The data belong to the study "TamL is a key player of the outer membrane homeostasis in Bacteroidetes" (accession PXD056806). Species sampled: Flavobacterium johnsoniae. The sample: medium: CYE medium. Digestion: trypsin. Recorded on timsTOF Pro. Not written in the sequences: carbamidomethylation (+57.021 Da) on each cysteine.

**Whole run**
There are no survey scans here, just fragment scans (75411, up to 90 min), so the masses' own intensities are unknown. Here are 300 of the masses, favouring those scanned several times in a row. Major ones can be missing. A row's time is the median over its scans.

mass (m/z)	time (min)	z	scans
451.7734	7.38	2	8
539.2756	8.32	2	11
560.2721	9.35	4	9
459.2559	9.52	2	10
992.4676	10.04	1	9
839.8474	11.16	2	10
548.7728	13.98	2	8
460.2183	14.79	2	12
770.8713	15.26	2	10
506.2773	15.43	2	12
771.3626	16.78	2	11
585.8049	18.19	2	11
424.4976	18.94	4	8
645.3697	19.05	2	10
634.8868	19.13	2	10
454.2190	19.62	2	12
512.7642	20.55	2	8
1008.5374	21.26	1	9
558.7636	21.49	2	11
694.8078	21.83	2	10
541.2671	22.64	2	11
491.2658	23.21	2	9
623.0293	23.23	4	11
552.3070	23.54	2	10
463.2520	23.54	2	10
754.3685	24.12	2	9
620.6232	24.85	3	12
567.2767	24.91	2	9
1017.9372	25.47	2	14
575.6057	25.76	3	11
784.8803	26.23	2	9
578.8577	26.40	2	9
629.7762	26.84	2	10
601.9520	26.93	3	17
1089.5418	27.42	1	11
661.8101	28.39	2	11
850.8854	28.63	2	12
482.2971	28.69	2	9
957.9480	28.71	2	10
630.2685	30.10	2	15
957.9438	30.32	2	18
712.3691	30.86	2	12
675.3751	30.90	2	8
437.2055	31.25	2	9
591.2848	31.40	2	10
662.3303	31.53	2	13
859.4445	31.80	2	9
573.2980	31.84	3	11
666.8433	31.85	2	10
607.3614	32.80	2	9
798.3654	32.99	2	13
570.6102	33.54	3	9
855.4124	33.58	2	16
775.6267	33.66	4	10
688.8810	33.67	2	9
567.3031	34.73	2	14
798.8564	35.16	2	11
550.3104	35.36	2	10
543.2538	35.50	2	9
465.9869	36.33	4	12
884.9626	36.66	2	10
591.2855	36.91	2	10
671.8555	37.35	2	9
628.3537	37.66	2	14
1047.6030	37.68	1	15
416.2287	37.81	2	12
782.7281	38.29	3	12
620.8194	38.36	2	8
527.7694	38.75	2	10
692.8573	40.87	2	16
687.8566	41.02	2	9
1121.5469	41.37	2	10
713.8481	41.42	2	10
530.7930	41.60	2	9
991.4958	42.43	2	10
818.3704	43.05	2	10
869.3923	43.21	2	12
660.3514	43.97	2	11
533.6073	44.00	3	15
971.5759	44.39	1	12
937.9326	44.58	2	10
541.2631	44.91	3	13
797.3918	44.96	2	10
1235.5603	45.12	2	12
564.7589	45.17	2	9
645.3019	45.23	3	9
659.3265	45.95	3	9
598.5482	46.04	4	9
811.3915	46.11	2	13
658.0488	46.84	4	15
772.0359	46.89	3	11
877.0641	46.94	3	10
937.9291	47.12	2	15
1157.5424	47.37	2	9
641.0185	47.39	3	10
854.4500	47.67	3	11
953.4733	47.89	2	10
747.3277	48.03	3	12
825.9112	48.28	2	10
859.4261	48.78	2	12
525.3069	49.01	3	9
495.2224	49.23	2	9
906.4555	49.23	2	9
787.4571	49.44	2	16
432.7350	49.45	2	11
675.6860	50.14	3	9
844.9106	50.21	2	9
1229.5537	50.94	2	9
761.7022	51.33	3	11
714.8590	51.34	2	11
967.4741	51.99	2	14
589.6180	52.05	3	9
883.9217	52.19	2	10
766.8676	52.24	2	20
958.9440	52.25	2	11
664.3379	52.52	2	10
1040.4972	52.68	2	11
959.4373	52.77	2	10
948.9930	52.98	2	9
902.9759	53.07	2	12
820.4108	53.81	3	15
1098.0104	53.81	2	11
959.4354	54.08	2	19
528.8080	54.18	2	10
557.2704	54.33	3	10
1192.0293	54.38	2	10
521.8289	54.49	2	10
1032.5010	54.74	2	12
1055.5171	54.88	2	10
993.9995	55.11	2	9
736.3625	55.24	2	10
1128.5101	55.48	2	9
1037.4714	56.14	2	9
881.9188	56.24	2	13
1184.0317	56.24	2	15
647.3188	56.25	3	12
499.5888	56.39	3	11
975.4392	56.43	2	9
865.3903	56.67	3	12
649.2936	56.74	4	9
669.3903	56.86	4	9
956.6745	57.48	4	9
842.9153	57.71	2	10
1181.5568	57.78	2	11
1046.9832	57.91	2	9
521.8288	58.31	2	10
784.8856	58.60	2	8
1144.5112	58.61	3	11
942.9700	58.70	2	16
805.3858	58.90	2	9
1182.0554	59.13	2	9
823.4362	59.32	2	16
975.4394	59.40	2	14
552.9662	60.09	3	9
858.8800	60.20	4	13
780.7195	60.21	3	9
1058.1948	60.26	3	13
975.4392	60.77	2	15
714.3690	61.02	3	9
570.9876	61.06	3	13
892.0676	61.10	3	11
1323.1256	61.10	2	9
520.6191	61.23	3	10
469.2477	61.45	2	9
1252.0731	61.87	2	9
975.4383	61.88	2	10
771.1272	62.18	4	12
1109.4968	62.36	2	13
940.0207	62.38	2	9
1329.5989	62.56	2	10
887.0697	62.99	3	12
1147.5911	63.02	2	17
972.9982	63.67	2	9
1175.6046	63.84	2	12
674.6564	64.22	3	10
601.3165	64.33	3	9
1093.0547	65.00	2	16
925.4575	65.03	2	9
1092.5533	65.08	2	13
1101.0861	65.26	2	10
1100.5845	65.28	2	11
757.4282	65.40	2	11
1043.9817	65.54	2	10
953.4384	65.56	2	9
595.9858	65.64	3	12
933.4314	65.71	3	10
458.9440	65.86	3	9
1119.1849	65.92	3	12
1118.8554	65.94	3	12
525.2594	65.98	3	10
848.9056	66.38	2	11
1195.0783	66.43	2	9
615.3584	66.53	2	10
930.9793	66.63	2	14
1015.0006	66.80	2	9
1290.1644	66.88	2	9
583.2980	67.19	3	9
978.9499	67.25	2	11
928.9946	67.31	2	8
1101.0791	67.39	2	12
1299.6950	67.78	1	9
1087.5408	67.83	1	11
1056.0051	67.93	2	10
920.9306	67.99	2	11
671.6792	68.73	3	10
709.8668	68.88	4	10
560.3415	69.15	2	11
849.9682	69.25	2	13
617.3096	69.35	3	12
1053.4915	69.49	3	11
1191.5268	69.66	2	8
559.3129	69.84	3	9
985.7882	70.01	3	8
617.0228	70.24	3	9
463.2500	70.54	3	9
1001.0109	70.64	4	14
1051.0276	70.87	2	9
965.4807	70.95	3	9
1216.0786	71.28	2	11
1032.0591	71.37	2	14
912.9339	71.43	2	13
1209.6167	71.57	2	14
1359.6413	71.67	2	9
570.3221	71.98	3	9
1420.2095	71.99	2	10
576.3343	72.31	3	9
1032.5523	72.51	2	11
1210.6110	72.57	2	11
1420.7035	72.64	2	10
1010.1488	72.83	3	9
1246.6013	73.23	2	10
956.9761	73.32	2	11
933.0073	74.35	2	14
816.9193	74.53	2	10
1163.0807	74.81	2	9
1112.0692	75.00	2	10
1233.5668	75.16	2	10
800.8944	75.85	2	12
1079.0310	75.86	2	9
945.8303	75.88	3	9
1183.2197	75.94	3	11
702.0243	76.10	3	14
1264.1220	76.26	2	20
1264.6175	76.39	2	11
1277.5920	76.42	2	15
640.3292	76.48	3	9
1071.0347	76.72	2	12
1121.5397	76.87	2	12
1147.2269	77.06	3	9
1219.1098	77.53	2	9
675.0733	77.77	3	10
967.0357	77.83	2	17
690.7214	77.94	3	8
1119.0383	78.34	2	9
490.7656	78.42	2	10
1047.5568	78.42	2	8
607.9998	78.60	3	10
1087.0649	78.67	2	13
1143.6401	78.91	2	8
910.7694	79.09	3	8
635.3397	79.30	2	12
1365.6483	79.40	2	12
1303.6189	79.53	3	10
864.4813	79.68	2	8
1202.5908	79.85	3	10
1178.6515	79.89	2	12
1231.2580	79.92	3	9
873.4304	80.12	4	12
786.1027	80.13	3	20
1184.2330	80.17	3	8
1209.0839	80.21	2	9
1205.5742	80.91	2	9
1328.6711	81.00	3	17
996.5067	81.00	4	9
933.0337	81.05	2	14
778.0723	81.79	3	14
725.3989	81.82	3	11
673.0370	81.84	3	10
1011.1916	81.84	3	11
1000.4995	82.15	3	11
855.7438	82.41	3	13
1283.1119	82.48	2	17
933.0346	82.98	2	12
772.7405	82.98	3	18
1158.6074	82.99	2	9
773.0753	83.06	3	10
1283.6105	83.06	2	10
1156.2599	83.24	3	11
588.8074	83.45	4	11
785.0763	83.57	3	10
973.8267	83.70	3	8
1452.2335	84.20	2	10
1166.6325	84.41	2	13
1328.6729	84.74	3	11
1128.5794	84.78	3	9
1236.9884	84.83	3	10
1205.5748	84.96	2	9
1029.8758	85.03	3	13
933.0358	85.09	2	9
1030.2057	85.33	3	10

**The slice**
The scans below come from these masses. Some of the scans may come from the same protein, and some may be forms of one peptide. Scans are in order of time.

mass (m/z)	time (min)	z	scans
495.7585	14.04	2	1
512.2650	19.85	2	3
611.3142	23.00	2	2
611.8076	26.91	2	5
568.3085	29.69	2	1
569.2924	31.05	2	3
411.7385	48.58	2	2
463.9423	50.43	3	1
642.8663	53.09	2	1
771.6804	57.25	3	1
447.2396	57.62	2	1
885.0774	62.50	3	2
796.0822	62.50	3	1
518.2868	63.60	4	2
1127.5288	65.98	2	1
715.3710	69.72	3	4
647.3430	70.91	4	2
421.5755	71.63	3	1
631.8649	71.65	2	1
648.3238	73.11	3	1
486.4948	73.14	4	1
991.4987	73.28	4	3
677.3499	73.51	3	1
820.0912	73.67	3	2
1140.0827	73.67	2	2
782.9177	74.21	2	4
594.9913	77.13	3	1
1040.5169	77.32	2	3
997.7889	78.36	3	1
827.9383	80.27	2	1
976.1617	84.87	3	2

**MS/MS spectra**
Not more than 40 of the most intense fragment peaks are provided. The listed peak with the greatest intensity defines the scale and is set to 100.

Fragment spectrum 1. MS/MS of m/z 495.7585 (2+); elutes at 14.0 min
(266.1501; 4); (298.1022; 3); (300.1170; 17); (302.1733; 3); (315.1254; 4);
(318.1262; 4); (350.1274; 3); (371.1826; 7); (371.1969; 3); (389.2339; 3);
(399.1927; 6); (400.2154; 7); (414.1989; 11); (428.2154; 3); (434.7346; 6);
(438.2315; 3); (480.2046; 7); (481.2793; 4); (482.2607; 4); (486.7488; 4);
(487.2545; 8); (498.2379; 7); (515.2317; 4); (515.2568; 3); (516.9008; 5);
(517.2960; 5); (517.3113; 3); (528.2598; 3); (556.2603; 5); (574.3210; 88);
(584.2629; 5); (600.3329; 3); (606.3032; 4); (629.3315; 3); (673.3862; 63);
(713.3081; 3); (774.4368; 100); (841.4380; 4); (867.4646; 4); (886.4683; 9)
Assignments: 389.2339 -> y3; 517.2960 -> y4; 574.3210 -> y5; 673.3862 -> y6; 774.4368 -> y7; 318.1262 -> b3; 886.4683 -> y8-NH3; 300.1170 -> b3-H2O; 399.1927 -> b4-H2O; 584.2629 -> b6-H2O; 713.3081 -> b7-H2O; 486.7488 -> prec-H2O^2; 487.2545 -> prec-NH3^2; 414.1989 -> VGQE internal; 428.2154 -> GQEI internal
Likeliest peptide: SETVGQEIK
Probability: 0.99

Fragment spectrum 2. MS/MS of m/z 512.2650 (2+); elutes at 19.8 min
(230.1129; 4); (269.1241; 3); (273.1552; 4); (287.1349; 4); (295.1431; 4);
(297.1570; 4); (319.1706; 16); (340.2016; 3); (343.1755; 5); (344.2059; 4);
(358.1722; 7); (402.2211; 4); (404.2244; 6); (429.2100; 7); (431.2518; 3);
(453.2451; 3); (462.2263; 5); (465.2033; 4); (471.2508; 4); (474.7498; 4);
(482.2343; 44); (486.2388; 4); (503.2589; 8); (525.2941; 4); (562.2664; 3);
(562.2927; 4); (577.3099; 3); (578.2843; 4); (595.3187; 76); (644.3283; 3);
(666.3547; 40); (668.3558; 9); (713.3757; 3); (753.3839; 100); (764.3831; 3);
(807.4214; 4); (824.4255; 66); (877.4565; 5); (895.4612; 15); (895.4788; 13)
Assignments: 319.1706 -> y3; 482.2343 -> y4; 595.3187 -> y5; 666.3547 -> y6; 753.3839 -> y7; 824.4255 -> y8; 895.4612 -> y9; 358.1722 -> b5; 429.2100 -> b6; 465.2033 -> y4-NH3; 577.3099 -> y5-H2O; 877.4565 -> y9-H2O; 474.7498 -> y10-H2O^2; 503.2589 -> prec-H2O^2; 230.1129 -> AAS internal
Likeliest peptide: GAAASALYGSR
Probability: 0.99

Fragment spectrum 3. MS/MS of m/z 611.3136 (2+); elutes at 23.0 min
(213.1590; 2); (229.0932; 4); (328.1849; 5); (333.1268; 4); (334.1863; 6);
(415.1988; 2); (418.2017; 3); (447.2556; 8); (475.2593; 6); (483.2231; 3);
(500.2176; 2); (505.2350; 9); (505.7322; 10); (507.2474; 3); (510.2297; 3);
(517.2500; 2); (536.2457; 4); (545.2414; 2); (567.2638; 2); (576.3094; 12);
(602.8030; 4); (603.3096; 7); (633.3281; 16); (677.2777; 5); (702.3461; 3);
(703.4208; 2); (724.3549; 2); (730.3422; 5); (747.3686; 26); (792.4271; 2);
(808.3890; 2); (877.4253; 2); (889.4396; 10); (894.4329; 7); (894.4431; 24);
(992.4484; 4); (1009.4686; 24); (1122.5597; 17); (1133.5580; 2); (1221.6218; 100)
Assignments: 576.3094 -> y5; 633.3281 -> y6; 747.3686 -> y7; 894.4431 -> y8; 1009.4686 -> y9; 505.2350 -> y9^2; 1122.5597 -> y10; 213.1590 -> b2; 328.1849 -> b3; 475.2593 -> b4; 889.4396 -> b8; 730.3422 -> y7-NH3; 877.4253 -> y8-NH3; 992.4484 -> y9-NH3; 602.8030 -> prec-NH3^2; 1221.6218 -> prec; 505.7322 -> y9^2 isotope
Likeliest peptide: VLDFNGKDTGR
Probability: 0.99

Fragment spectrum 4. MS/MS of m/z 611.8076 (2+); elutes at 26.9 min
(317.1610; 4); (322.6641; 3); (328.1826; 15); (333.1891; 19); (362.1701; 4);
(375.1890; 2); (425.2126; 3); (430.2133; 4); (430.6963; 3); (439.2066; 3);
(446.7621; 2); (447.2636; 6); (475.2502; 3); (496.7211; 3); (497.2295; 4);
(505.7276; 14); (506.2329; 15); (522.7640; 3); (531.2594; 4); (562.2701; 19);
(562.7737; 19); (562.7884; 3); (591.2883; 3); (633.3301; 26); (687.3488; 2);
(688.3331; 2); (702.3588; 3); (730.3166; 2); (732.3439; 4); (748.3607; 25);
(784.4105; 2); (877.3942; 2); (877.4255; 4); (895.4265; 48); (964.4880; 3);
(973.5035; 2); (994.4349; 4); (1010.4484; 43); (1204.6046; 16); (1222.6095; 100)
Compared with scan 3, the neutral mass is about 0.99 Da heavier. The peaks in common include that scan's b3, b4 and y6. Moved by the same mass, divided by the ion's charge: that scan's y7 to 748.3607, y8 to 895.4265, y9 to 1010.4484, y9^2 to 505.7276.
Assignments: 333.1891 -> y3; 633.3301 -> y6; 748.3607 -> y7; 895.4265 -> y8; 1010.4484 -> y9; 505.7276 -> y9^2; 562.2701 -> y10^2; 328.1826 -> b3; 475.2502 -> b4; 877.4255 -> y8-H2O; 439.2066 -> y8-H2O^2; 496.7211 -> y9-H2O^2; 506.2329 -> y9^2 isotope; 562.7737 -> y10^2 isotope
Likeliest peptide: VLDFN[Deamidated]GKDTGR
Probability: 0.99

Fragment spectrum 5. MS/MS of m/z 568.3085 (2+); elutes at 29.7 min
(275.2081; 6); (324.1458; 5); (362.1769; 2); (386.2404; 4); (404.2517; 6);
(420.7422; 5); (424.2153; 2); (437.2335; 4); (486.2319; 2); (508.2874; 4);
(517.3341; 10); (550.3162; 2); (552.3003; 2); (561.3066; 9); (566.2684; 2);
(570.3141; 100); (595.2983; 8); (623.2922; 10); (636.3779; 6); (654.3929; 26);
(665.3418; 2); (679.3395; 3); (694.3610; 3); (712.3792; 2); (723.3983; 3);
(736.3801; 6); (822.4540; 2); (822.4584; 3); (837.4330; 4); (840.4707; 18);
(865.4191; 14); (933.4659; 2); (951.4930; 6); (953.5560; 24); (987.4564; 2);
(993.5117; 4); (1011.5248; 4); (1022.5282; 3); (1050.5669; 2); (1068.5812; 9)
Assignments: 424.2153 -> y3; 636.3779 -> y5; 723.3983 -> y6; 837.4330 -> y7; 951.4930 -> y8; 1022.5282 -> y9; 933.4659 -> y8-H2O
Likeliest peptide: IANNSLVNYK
Probability: 0.90

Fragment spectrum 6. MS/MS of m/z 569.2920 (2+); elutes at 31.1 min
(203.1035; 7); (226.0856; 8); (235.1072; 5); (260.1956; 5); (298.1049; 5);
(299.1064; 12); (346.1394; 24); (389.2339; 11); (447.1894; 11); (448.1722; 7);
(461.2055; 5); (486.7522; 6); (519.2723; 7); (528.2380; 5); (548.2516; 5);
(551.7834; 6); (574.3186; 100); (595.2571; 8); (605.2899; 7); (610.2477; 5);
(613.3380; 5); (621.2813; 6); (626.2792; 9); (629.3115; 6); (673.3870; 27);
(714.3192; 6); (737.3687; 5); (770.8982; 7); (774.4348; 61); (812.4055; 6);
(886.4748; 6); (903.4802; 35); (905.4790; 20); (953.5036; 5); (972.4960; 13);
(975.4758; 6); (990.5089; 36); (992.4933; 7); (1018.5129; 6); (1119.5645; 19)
Against scan 1, this peptide measures about 147.07 Da heavier. The peaks in common include that scan's y5, y6 and y7.
Assignments: 260.1956 -> y2; 574.3186 -> y5; 673.3870 -> y6; 774.4348 -> y7; 903.4802 -> y8; 990.5089 -> y9; 235.1072 -> b2; 621.2813 -> b6; 972.4960 -> y9-H2O; 486.7522 -> y9-H2O^2; 346.1394 -> b3-H2O; 447.1894 -> b4-H2O
Likeliest peptide: FSETVGQEIK
Probability: 0.99

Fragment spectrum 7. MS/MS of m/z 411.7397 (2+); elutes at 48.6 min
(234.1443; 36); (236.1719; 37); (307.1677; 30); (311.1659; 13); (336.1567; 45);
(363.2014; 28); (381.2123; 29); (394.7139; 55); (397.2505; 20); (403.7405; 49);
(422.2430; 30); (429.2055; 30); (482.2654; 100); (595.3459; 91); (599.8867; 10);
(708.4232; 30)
Assignments: 234.1443 -> y2; 381.2123 -> y3; 482.2654 -> y4; 595.3459 -> y5; 708.4232 -> y6; 363.2014 -> y3-H2O; 336.1567 -> TFS internal
Likeliest peptide: NLLTFSK
Probability: 0.99

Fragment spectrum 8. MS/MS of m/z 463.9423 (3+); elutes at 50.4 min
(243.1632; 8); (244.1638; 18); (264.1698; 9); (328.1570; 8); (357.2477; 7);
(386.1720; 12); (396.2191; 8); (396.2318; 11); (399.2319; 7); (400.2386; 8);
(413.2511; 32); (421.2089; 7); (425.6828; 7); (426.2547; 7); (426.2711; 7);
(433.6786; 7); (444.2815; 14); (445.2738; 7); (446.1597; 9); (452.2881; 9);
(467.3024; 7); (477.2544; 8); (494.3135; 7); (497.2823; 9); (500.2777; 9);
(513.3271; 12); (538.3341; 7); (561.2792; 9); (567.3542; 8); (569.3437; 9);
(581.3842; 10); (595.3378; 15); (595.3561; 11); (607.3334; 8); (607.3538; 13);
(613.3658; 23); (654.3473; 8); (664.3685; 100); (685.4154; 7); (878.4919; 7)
Assignments: 244.1638 -> y2; 357.2477 -> y3; 396.2318 -> y7^2; 878.4919 -> y8; 399.2319 -> b3
Likeliest peptide: LREISLGYTIPK
Probability: 0.90

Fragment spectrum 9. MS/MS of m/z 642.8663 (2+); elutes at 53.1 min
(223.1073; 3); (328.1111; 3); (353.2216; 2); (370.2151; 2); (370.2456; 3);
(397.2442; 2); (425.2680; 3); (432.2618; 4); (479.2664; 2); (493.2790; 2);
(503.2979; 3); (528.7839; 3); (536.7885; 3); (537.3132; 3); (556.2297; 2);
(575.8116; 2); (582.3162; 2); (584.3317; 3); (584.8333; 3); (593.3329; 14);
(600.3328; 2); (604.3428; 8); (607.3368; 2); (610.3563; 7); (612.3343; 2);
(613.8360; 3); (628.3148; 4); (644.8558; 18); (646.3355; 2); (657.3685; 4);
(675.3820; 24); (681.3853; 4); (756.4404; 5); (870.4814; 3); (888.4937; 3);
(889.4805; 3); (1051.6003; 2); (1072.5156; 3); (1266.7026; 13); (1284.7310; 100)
Assignments: 432.2618 -> y4; 503.2979 -> y5; 604.3428 -> y6; 675.3820 -> y7; 888.4937 -> y9; 536.7885 -> y11^2; 593.3329 -> y12^2; 397.2442 -> b4; 610.3563 -> b6; 681.3853 -> b7; 657.3685 -> y7-H2O; 756.4404 -> y8-H2O; 870.4814 -> y9-H2O; 584.3317 -> y12-H2O^2; 493.2790 -> b5-H2O; 1284.7310 -> prec; 584.8333 -> y12-H2O^2 isotope
Likeliest peptide: VIT[Dehydrated]TNVATALSGR
Probability: 0.45
Runners-up: VITT[Dehydrated]NVATALSGR, probability 0.40
These differ only in where the modification sits.

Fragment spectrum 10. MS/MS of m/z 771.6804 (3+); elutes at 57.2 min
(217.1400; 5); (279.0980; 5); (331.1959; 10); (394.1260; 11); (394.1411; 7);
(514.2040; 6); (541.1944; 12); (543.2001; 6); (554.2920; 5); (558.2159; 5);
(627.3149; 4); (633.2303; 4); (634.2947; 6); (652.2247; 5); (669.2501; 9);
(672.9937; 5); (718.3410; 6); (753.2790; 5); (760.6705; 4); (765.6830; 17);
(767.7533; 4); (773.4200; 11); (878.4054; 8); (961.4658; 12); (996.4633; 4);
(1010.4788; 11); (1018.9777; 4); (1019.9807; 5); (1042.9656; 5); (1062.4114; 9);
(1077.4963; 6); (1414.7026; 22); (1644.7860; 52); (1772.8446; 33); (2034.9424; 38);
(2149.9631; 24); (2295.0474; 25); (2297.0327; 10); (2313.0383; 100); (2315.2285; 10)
Assignments: 331.1959 -> y3; 554.2920 -> y11^2; 1414.7026 -> y14; 1644.7860 -> y16; 1772.8446 -> y17; 2034.9424 -> y19; 2149.9631 -> y20; 279.0980 -> b2; 394.1260 -> b3; 541.1944 -> b4; 669.2501 -> b5; 1062.4114 -> b8; 878.4054 -> y17-NH3^2; 652.2247 -> b5-NH3; 753.2790 -> b6-NH3; 765.6830 -> prec-H2O^3; 2313.0383 -> prec
Likeliest peptide: YDDFQTEYGSGSHGILPDPSK
Probability: 0.90

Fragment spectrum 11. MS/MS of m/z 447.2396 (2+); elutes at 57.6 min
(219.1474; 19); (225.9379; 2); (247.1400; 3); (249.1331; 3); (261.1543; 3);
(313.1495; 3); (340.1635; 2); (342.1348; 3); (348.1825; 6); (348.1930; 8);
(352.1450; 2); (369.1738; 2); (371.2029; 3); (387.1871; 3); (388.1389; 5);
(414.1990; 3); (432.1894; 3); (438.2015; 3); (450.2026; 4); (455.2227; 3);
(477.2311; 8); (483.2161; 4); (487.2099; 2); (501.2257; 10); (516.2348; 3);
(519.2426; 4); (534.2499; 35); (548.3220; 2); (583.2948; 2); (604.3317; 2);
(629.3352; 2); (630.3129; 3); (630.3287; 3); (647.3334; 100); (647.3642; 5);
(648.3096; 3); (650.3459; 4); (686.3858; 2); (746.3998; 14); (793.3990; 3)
Assignments: 261.1543 -> y2; 348.1825 -> y3; 477.2311 -> y4; 534.2499 -> y5; 647.3334 -> y6; 746.3998 -> y7; 247.1400 -> b2; 516.2348 -> y5-H2O; 630.3129 -> y6-NH3; 219.1474 -> a2; 387.1871 -> LGES internal
Likeliest peptide: FVLGESNK
Probability: 0.99

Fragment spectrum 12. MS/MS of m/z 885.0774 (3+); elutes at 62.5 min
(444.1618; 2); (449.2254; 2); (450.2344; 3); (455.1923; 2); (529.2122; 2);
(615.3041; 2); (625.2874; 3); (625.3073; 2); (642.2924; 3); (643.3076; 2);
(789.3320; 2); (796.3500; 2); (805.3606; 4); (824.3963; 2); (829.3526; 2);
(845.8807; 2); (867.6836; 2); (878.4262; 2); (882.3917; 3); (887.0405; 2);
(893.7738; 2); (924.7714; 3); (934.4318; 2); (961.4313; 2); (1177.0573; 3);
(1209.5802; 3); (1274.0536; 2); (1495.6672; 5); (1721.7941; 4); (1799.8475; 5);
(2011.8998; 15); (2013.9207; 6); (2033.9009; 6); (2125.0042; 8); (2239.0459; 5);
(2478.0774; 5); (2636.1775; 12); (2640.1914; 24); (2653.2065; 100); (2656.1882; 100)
Assignments: 2011.8998 -> y17; 2125.0042 -> y18; 2239.0459 -> y19; 1177.0573 -> y20^2; 529.2122 -> b4; 642.2924 -> b5; 805.3606 -> b6; 882.3917 -> y8-H2O; 2653.2065 -> prec
Likeliest peptide: WNNNIYQLNPYMTTEANHNTSK
Probability: 0.60

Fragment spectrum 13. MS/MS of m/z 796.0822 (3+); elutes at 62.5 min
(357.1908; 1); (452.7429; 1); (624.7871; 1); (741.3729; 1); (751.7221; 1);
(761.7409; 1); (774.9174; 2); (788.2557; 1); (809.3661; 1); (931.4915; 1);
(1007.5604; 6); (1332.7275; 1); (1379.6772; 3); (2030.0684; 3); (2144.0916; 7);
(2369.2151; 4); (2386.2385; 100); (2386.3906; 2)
Assignments: 1379.6772 -> y12; 2030.0684 -> y18; 2144.0916 -> y19; 357.1908 -> b3; 1007.5604 -> b9; 1332.7275 -> b12; 2386.2385 -> prec
Likeliest peptide: NKNSIISLHPDINTYTISEAR
Probability: 0.30
Runners-up: NKNSILSLHPDINTYTISEAR, probability 0.30
The I/L forms fit the peaks equally well.

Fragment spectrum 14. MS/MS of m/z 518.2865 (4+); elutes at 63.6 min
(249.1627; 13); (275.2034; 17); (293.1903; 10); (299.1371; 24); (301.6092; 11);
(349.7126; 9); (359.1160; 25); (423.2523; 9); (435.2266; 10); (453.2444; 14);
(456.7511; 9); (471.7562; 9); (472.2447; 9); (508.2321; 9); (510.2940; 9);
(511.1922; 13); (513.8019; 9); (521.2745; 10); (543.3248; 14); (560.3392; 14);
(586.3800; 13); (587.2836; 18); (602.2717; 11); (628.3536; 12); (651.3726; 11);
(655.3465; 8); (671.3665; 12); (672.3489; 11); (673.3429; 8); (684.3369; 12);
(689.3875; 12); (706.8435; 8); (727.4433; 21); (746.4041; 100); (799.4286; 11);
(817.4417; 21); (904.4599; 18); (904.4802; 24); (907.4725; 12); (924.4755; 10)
Assignments: 275.2034 -> y2; 560.3392 -> y5; 689.3875 -> y6; 746.4041 -> y7; 817.4417 -> y8; 904.4802 -> y9; 672.3489 -> y12^2; 727.4433 -> b6; 671.3665 -> y6-H2O; 799.4286 -> y8-H2O; 435.2266 -> YLSA internal; 521.2745 -> PIFY internal; 587.2836 -> IFYY internal; 684.3369 -> PIFYY internal
Likeliest peptide: IQKPIFYYLSAGEGDIKK
Probability: 0.90

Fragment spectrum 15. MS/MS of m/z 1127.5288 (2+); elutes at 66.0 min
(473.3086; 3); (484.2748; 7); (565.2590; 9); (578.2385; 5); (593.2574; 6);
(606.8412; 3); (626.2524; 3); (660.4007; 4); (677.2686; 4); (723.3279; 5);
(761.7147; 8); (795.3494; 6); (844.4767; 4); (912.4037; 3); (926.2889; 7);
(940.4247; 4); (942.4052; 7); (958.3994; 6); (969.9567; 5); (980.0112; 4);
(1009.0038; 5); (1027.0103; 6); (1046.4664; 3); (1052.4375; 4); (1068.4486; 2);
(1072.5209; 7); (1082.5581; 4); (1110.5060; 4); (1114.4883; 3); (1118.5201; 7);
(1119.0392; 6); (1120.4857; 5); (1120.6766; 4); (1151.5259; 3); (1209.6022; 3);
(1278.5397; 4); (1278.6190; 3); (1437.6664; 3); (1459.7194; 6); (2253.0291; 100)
Assignments: 473.3086 -> y4; 844.4767 -> y8; 1209.6022 -> y11; 1459.7194 -> y13; 969.9567 -> y17^2; 593.2574 -> b5; 795.3494 -> b7; 958.3994 -> b8; 1278.6190 -> y12-H2O; 677.2686 -> b6-NH3; 1114.4883 -> b10-H2O; 1278.5397 -> b11-NH3; 565.2590 -> a5; 1118.5201 -> prec-H2O^2
Likeliest peptide: N[Deamidated]SLNYTTYSSYDGQSVVNIK
Probability: 0.55
Runners-up: NSLN[Deamidated]YTTYSSYDGQSVVNIK, probability 0.30
These differ only in where the modification sits.

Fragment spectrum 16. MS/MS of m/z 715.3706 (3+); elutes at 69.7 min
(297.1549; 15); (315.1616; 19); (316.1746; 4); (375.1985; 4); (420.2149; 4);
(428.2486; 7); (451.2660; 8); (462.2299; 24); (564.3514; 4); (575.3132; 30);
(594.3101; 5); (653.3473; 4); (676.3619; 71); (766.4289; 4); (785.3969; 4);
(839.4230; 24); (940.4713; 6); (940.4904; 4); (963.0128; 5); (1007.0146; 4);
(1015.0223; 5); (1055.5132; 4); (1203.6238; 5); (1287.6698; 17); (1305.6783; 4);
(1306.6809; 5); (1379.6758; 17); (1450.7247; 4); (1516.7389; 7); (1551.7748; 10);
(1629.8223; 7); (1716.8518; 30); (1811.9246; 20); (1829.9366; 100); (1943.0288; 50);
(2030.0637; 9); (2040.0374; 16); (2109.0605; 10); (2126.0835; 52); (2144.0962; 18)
Assignments: 375.1985 -> y3; 462.2299 -> y4; 575.3132 -> y5; 676.3619 -> y6; 839.4230 -> y7; 420.2149 -> y7^2; 940.4713 -> y8; 1379.6758 -> y12; 1516.7389 -> y13; 1629.8223 -> y14; 1716.8518 -> y15; 1829.9366 -> y16; 1943.0288 -> y17; 2030.0637 -> y18; 428.2486 -> b4; 1305.6783 -> b12; 653.3473 -> b12^2; 785.3969 -> b14^2; 1811.9246 -> y16-H2O; 963.0128 -> y17-H2O^2; 1007.0146 -> y18-NH3^2; 297.1549 -> b3-H2O; 594.3101 -> b11-NH3^2; 1287.6698 -> b12-H2O; 1450.7247 -> b13-H2O; 1551.7748 -> b14-H2O; 2144.0962 -> prec; 451.2660 -> ISLH internal; 1306.6809 -> b12 isotope
Likeliest peptide: NSIISLHPDINTYTISEAR
Probability: 0.50
Runners-up: NSILSLHPDINTYTISEAR, probability 0.50
The I/L forms fit the peaks equally well.

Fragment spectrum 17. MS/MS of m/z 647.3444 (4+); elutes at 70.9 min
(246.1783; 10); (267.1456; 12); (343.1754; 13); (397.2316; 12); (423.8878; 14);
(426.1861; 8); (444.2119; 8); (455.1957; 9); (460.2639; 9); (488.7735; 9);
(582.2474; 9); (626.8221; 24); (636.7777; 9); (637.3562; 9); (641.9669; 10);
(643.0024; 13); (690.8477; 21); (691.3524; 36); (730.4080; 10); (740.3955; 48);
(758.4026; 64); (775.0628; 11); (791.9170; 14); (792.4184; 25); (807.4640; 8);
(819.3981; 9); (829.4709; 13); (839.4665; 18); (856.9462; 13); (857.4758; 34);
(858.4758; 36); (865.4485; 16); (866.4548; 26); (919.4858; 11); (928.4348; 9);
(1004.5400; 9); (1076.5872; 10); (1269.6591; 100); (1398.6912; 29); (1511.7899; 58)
Assignments: 246.1783 -> y2; 637.3562 -> y5; 807.4640 -> y7; 1269.6591 -> y11; 423.8878 -> y11^3; 1398.6912 -> y12; 1511.7899 -> y13; 791.9170 -> y14^2; 865.4485 -> y15^2; 758.4026 -> b7; 857.4758 -> b8; 1004.5400 -> b9; 626.8221 -> y11-NH3^2; 690.8477 -> y12-H2O^2; 691.3524 -> y12-NH3^2; 856.9462 -> y15-NH3^2; 740.3955 -> b7-H2O; 839.4665 -> b8-H2O; 730.4080 -> a7; 444.2119 -> QLSD internal; 792.4184 -> y14^2 isotope; 858.4758 -> b8 isotope
Likeliest peptide: KVQLSDSVFAIEPNNHAVYLDVK
Probability: 0.90

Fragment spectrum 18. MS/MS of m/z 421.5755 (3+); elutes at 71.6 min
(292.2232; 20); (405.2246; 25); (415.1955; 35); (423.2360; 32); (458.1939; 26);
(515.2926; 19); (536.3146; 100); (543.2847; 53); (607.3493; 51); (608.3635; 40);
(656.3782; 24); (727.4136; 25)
Assignments: 423.2360 -> y3; 536.3146 -> y4; 607.3493 -> y5; 543.2847 -> b4; 656.3782 -> b5; 727.4136 -> b6; 405.2246 -> y3-H2O; 515.2926 -> a4; 415.1955 -> DWI internal
Likeliest peptide: LKDWIALTFR
Probability: 0.90

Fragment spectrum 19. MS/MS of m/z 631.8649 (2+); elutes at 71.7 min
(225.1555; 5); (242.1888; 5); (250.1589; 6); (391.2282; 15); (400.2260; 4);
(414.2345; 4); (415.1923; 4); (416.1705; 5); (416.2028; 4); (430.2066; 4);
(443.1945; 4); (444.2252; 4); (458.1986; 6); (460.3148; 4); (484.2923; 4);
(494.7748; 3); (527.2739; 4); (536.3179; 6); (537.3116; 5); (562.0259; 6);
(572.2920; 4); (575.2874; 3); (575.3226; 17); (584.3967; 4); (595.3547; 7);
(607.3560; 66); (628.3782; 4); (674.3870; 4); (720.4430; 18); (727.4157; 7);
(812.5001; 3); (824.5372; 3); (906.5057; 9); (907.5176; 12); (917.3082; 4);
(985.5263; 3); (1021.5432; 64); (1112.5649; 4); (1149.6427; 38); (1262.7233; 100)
Same neutral mass as scan 18, in a different charge state and at about the same time. The peaks in common include that scan's b6, y4 and y5.
Assignments: 536.3179 -> y4; 607.3560 -> y5; 720.4430 -> y6; 906.5057 -> y7; 1021.5432 -> y8; 1149.6427 -> y9; 575.3226 -> y9^2; 242.1888 -> b2; 727.4157 -> b6; 225.1555 -> b2-NH3; 1262.7233 -> prec; 430.2066 -> KDW internal; 484.2923 -> WIAL internal
Likeliest peptide: LKDWIALTFR
Probability: 0.99

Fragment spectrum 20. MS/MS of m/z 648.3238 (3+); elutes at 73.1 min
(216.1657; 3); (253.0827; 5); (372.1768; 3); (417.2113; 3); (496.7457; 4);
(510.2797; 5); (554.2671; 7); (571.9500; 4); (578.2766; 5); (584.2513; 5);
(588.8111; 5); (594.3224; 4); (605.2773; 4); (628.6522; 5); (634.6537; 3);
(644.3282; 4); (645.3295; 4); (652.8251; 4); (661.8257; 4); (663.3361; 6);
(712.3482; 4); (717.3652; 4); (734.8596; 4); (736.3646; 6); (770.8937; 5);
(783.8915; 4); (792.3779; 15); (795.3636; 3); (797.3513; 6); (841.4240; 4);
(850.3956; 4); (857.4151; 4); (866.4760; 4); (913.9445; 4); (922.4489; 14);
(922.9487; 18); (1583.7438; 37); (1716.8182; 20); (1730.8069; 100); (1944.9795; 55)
Assignments: 663.3361 -> y6; 734.8596 -> y12^2; 1583.7438 -> y13; 792.3779 -> y13^2; 1730.8069 -> y14; 922.4489 -> y15^2; 645.3295 -> y6-H2O; 913.9445 -> y15-NH3^2; 922.9487 -> y15^2 isotope
Likeliest peptide: VLFDFLREEMSDDKAK
Probability: 0.90

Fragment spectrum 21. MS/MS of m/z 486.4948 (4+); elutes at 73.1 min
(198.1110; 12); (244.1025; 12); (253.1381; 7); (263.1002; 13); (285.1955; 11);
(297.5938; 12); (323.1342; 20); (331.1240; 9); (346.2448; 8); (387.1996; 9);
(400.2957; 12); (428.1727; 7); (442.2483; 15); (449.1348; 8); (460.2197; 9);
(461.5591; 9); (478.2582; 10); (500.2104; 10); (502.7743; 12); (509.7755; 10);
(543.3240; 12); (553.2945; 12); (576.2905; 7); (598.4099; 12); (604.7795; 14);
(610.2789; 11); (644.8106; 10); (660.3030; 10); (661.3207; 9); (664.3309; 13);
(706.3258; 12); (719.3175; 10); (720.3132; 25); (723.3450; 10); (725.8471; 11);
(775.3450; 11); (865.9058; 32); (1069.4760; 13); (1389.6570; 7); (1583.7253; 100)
Assignments: 346.2448 -> y3; 576.2905 -> y5; 604.7795 -> y10^2; 661.3207 -> y11^2; 1583.7253 -> y13; 865.9058 -> y14^2; 725.8471 -> y12-H2O^2; 449.1348 -> MSDD internal
Likeliest peptide: VLFDFLREEMSDDKAK
Probability: 0.90

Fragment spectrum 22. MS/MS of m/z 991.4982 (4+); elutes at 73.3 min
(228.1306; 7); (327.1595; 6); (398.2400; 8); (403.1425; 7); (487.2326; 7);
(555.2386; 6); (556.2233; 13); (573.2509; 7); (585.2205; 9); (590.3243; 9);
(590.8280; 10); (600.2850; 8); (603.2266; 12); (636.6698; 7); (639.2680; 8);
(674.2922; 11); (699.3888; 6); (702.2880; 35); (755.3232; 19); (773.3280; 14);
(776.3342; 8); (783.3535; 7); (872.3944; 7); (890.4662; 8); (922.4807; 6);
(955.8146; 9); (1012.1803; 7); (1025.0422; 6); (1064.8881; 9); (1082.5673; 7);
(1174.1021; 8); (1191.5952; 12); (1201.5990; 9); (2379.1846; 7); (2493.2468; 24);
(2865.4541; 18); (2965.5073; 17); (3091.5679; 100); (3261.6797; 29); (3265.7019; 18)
Assignments: no assignments
Likeliest peptide: unassigned

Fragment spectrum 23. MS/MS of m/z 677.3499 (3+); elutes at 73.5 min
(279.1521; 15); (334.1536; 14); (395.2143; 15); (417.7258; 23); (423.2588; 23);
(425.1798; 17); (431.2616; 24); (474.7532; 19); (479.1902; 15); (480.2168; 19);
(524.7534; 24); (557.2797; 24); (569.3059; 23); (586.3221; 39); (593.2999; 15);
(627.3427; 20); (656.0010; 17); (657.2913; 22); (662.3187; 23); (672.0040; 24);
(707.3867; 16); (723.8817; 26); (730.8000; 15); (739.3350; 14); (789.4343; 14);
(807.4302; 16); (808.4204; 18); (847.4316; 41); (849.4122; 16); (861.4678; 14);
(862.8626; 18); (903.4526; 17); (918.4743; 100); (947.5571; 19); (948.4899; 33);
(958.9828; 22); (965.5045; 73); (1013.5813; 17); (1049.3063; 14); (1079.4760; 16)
Assignments: 423.2588 -> y3; 586.3221 -> y4; 847.4316 -> y6; 918.4743 -> y7; 958.9828 -> y17^2; 807.4302 -> b8; 965.5045 -> b10; 524.7534 -> y8-NH3^2; 395.2143 -> b8-H2O^2; 425.1798 -> NFY internal
Likeliest peptide: IIAGHDVTASFANFYLYK
Probability: 0.90

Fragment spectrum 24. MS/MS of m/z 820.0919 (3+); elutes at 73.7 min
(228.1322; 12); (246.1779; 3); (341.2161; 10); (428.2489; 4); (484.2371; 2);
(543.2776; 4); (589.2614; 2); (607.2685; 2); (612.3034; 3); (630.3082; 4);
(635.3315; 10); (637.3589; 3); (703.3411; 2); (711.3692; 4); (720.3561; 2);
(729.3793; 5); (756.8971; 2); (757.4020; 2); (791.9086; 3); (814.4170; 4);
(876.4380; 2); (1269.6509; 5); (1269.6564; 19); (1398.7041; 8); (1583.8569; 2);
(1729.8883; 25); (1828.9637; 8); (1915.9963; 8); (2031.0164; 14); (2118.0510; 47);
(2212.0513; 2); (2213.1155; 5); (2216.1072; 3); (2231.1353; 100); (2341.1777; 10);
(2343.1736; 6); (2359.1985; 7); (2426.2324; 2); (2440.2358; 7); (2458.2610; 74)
Against scan 17, this peptide measures about 128.09 Da lighter. The peaks in common include that scan's y2, y5, y11, y12 and y14^2. Moved by the same mass: that scan's b7 to 630.3082 (b6 here), b8 to 729.3793 (b7 here), b9 to 876.4380 (b8 here).
Assignments: 246.1779 -> y2; 637.3589 -> y5; 1269.6564 -> y11; 635.3315 -> y11^2; 1398.7041 -> y12; 791.9086 -> y14^2; 1729.8883 -> y15; 1828.9637 -> y16; 1915.9963 -> y17; 2031.0164 -> y18; 2118.0510 -> y19; 2231.1353 -> y20; 2359.1985 -> y21; 228.1322 -> b2; 341.2161 -> b3; 428.2489 -> b4; 543.2776 -> b5; 630.3082 -> b6; 729.3793 -> b7; 876.4380 -> b8; 2213.1155 -> b20; 2341.1777 -> y21-H2O; 612.3034 -> b6-H2O; 711.3692 -> b7-H2O; 1269.6509 -> b12-NH3; 814.4170 -> prec-NH3^3; 2458.2610 -> prec
Likeliest peptide: VQLSDSVFAIEPNNHAVYLDVK
Probability: 0.99

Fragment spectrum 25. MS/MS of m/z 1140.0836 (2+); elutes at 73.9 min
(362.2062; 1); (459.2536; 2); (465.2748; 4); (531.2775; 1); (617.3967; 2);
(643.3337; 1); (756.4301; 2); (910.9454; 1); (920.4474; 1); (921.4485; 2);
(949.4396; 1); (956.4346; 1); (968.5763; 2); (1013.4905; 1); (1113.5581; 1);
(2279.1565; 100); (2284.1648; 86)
Assignments: 362.2062 -> y3; 459.2536 -> y4; 920.4474 -> y8; 643.3337 -> b6; 756.4301 -> b7; 968.5763 -> b9; 910.9454 -> b16^2; 2279.1565 -> prec
Likeliest peptide: AKESNIIVLEDFNFEAPNTK
Probability: 0.90

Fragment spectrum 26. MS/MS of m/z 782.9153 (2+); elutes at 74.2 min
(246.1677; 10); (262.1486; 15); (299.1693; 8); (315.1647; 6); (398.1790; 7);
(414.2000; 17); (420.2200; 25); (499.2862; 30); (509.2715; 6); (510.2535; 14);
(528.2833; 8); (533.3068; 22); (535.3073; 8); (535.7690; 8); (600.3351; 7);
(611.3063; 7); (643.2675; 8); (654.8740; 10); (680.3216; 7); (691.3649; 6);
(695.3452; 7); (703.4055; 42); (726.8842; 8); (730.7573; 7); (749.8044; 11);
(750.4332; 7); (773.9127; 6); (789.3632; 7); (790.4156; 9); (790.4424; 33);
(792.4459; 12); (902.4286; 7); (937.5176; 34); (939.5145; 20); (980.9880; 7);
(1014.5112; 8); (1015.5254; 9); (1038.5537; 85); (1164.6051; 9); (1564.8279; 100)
Assignments: 262.1486 -> y2; 420.2200 -> y4; 533.3068 -> y5; 703.4055 -> y7; 790.4424 -> y8; 937.5176 -> y9; 1038.5537 -> y10; 299.1693 -> b3; 414.2000 -> b4; 509.2715 -> b5-H2O; 510.2535 -> b5-NH3; 611.3063 -> b6-NH3; 902.4286 -> b9-NH3; 1014.5112 -> b10-H2O; 1015.5254 -> b10-NH3; 773.9127 -> prec-H2O^2; 1564.8279 -> prec
Likeliest peptide: LANDLTFSGILGTSR
Probability: 0.99

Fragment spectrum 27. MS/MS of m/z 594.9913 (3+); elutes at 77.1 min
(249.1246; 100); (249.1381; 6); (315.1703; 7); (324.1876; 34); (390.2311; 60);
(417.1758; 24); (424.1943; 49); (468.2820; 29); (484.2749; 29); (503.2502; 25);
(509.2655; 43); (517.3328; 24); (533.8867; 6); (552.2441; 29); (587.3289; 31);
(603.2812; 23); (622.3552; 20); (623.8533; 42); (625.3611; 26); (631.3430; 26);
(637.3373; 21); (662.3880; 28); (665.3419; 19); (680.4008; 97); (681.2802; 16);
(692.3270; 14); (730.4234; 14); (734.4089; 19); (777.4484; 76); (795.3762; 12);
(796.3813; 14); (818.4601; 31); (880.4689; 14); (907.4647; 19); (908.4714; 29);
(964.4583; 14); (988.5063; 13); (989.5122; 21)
Assignments: 517.3328 -> y4; 680.4008 -> y5; 777.4484 -> y6; 623.8533 -> y11^2; 818.4601 -> y14^2; 424.1943 -> b3; 665.3419 -> b6; 907.4647 -> b8; 662.3880 -> y5-H2O; 988.5063 -> b9-H2O; 249.1246 -> a2; 637.3373 -> a6; 503.2502 -> PYIE internal
Likeliest peptide: FEFIGAELVPYIEKK
Probability: 0.99

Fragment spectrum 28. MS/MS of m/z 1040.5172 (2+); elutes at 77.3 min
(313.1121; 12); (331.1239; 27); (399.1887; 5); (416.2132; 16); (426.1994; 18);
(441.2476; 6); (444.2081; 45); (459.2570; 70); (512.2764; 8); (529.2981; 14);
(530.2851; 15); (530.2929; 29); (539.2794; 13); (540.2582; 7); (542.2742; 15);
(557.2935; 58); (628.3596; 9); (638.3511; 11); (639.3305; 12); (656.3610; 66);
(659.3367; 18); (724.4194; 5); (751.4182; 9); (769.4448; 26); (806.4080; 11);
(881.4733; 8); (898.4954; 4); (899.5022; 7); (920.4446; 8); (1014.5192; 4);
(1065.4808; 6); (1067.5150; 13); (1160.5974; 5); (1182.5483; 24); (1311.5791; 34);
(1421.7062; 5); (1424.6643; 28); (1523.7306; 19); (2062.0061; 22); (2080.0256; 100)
Relative to scan 25, this peptide measures about 199.13 Da lighter. Recurring here: that scan's y4 and y8. Shifted by that mass: that scan's b6 to 444.2081 (b4 here), b7 to 557.2935 (b5 here), b9 to 769.4448 (b7 here).
Assignments: 459.2570 -> y4; 530.2929 -> y5; 659.3367 -> y6; 806.4080 -> y7; 920.4446 -> y8; 1067.5150 -> y9; 1182.5483 -> y10; 1311.5791 -> y11; 1424.6643 -> y12; 1523.7306 -> y13; 331.1239 -> b3; 444.2081 -> b4; 557.2935 -> b5; 656.3610 -> b6; 769.4448 -> b7; 898.4954 -> b8; 1160.5974 -> b10; 1421.7062 -> b12; 441.2476 -> y4-H2O; 512.2764 -> y5-H2O; 313.1121 -> b3-H2O; 426.1994 -> b4-H2O; 539.2794 -> b5-H2O; 540.2582 -> b5-NH3; 638.3511 -> b6-H2O; 639.3305 -> b6-NH3; 881.4733 -> b8-NH3; 416.2132 -> a4; 529.2981 -> a5; 2080.0256 -> prec
Likeliest peptide: ESNIIVLEDFNFEAPNTK
Probability: 0.99

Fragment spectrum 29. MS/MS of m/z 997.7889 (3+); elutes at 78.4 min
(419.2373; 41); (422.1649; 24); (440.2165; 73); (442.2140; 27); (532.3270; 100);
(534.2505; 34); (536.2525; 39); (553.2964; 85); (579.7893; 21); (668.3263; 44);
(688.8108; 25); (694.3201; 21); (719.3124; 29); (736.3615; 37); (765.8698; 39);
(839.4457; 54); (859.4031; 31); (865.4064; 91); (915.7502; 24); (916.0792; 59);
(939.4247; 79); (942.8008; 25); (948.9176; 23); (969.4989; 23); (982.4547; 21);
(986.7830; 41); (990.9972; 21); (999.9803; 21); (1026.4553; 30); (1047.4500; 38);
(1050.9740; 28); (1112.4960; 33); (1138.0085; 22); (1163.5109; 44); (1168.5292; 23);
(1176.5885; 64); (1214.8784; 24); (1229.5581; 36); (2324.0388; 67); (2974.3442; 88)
Assignments: 419.2373 -> y3; 532.3270 -> y4; 839.4457 -> y7; 736.3615 -> y13^2; 2324.0388 -> y21; 440.2165 -> b4; 553.2964 -> b5; 668.3263 -> b6; 1112.4960 -> b10
Likeliest peptide: DLPNIDPESMYTSGNGQGFEYGSLPFR
Probability: 0.90

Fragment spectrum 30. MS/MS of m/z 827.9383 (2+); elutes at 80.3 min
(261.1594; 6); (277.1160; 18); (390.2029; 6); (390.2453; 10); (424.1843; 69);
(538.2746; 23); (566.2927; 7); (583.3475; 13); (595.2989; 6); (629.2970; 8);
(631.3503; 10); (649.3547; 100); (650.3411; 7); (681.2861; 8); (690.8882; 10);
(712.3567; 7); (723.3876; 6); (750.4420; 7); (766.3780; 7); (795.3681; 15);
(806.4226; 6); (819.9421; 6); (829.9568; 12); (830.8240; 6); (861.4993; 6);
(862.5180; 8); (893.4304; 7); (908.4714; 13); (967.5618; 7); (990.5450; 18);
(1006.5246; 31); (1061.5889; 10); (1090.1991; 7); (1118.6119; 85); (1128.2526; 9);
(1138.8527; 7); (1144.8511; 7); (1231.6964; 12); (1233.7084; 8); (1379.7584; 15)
Assignments: 649.3547 -> y5; 861.4993 -> y7; 990.5450 -> y8; 1061.5889 -> y9; 1118.6119 -> y10; 1231.6964 -> y11; 277.1160 -> b2; 424.1843 -> b3; 1006.5246 -> b9; 631.3503 -> y5-H2O; 261.1594 -> FI internal; 390.2029 -> EFI internal
Likeliest peptide: FEFIGAELVPYIEK
Probability: 0.99

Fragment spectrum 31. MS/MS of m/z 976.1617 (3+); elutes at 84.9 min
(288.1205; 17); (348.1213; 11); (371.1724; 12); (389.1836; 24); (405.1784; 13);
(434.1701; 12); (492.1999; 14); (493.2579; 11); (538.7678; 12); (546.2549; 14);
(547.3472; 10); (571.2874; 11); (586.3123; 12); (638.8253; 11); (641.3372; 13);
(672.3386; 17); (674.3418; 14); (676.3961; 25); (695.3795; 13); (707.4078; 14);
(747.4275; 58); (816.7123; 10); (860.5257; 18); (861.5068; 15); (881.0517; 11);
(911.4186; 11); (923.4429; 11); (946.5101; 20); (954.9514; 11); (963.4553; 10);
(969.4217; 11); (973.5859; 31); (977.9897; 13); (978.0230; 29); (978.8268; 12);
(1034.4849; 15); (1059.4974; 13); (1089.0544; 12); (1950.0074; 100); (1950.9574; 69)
Assignments: 676.3961 -> y6; 747.4275 -> y7; 860.5257 -> y8; 973.5859 -> y9; 288.1205 -> b3; 963.4553 -> b9; 546.2549 -> b5-H2O; 1059.4974 -> b10-NH3
Likeliest peptide: ETGYIGLNDITVSEMNTDIIATISDIK
Probability: 0.60

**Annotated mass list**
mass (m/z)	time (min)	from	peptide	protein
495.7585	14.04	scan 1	SETVGQEIK	TonB-linked outer membrane protein, SusC/RagA family (A0A1M5IDF3)
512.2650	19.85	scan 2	GAAASALYGSR	TonB-linked outer membrane protein, SusC/RagA family (A0A1M5IDF3)
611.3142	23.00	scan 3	VLDFNGKDTGR	rplD
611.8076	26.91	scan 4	VLDFN[Deamidated]GKDTGR	rplD
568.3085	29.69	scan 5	IANNSLVNYK	Esterase (A5FLR2)
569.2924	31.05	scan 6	FSETVGQEIK	TonB-linked outer membrane protein, SusC/RagA family (A0A1M5IDF3)
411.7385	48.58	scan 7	NLLTFSK	TonB-linked outer membrane protein, SusC/RagA family (A0A1M5IDF3)
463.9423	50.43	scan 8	LREISLGYTIPK	a variant or close relative of TonB-linked outer membrane protein, SusC/RagA family (A0A1M5IDF3)
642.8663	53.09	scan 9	VIT[Dehydrated]TNVATALSGR (site uncertain)	TonB-linked outer membrane protein, SusC/RagA family (A0A1M5IDF3)
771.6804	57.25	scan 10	YDDFQTEYGSGSHGILPDPSK	TonB-linked outer membrane protein, SusC/RagA family (A0A1M5IDF3)
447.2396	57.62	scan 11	FVLGESNK	rplD
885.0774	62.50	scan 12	WNNNIYQLNPYMTTEANHNTSK (uncertain)	TonB-linked outer membrane protein, SusC/RagA family (A0A1M5IDF3), if the peptide is right
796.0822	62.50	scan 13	NKNSIISLHPDINTYTISEAR (only a guess)	TonB-linked outer membrane protein, SusC/RagA family (A0A1M5IDF3), if the peptide is right
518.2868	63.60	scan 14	IQKPIFYYLSAGEGDIKK	Esterase (A5FLR2)
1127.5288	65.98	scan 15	N[Deamidated]SLNYTTYSSYDGQSVVNIK (site uncertain)	TonB-linked outer membrane protein, SusC/RagA family (A0A1M5IDF3)
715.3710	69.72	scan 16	NSIISLHPDINTYTISEAR (I or L uncertain)	TonB-linked outer membrane protein, SusC/RagA family (A0A1M5IDF3)
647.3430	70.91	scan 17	KVQLSDSVFAIEPNNHAVYLDVK	rplD
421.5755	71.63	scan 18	LKDWIALTFR	TonB-linked outer membrane protein, SusC/RagA family (A0A1M5IDF3)
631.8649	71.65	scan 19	LKDWIALTFR	TonB-linked outer membrane protein, SusC/RagA family (A0A1M5IDF3)
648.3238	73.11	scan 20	VLFDFLREEMSDDKAK	Ribonuclease G (A0A1M5GG77)
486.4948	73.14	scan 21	VLFDFLREEMSDDKAK	Ribonuclease G (A0A1M5GG77)
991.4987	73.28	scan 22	unassigned	-
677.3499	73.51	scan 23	IIAGHDVTASFANFYLYK	Esterase (A5FLR2)
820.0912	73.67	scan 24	VQLSDSVFAIEPNNHAVYLDVK	rplD
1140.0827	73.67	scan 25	AKESNIIVLEDFNFEAPNTK	rplD
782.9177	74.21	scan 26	LANDLTFSGILGTSR	TonB-linked outer membrane protein, SusC/RagA family (A0A1M5IDF3)
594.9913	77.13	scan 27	FEFIGAELVPYIEKK	Esterase (A5FLR2)
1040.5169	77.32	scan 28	ESNIIVLEDFNFEAPNTK	rplD
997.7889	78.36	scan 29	DLPNIDPESMYTSGNGQGFEYGSLPFR	TonB-linked outer membrane protein, SusC/RagA family (A0A1M5IDF3)
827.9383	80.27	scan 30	FEFIGAELVPYIEK	Esterase (A5FLR2)
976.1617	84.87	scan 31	ETGYIGLNDITVSEMNTDIIATISDIK (uncertain)	TonB-linked outer membrane protein, SusC/RagA family (A0A1M5IDF3), if the peptide is right

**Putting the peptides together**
- Scans 1, 2, 6, 7, 8, 9, 10, 15, 16, 18, 19, 26 and 29: 12 peptides of TonB-linked outer membrane protein, SusC/RagA family (SAMN05444388_10231, A0A1M5IDF3) or of its close relatives. Scans 12, 13 and 31 may belong here too.
- Scans 3, 4, 11, 17, 24, 25 and 28: 6 peptides of Large ribosomal subunit protein uL4 (rplD, A5FMY0). These scans cover residues 5-38, 118-137 and 155-162 of its 209 residues.
- Scans 5, 14, 23, 27 and 30: 5 peptides of Esterase (Fjoh_0827, A5FLR2). These scans cover residues 120-134, 142-159, 189-206 and 220-229 of its 388 residues.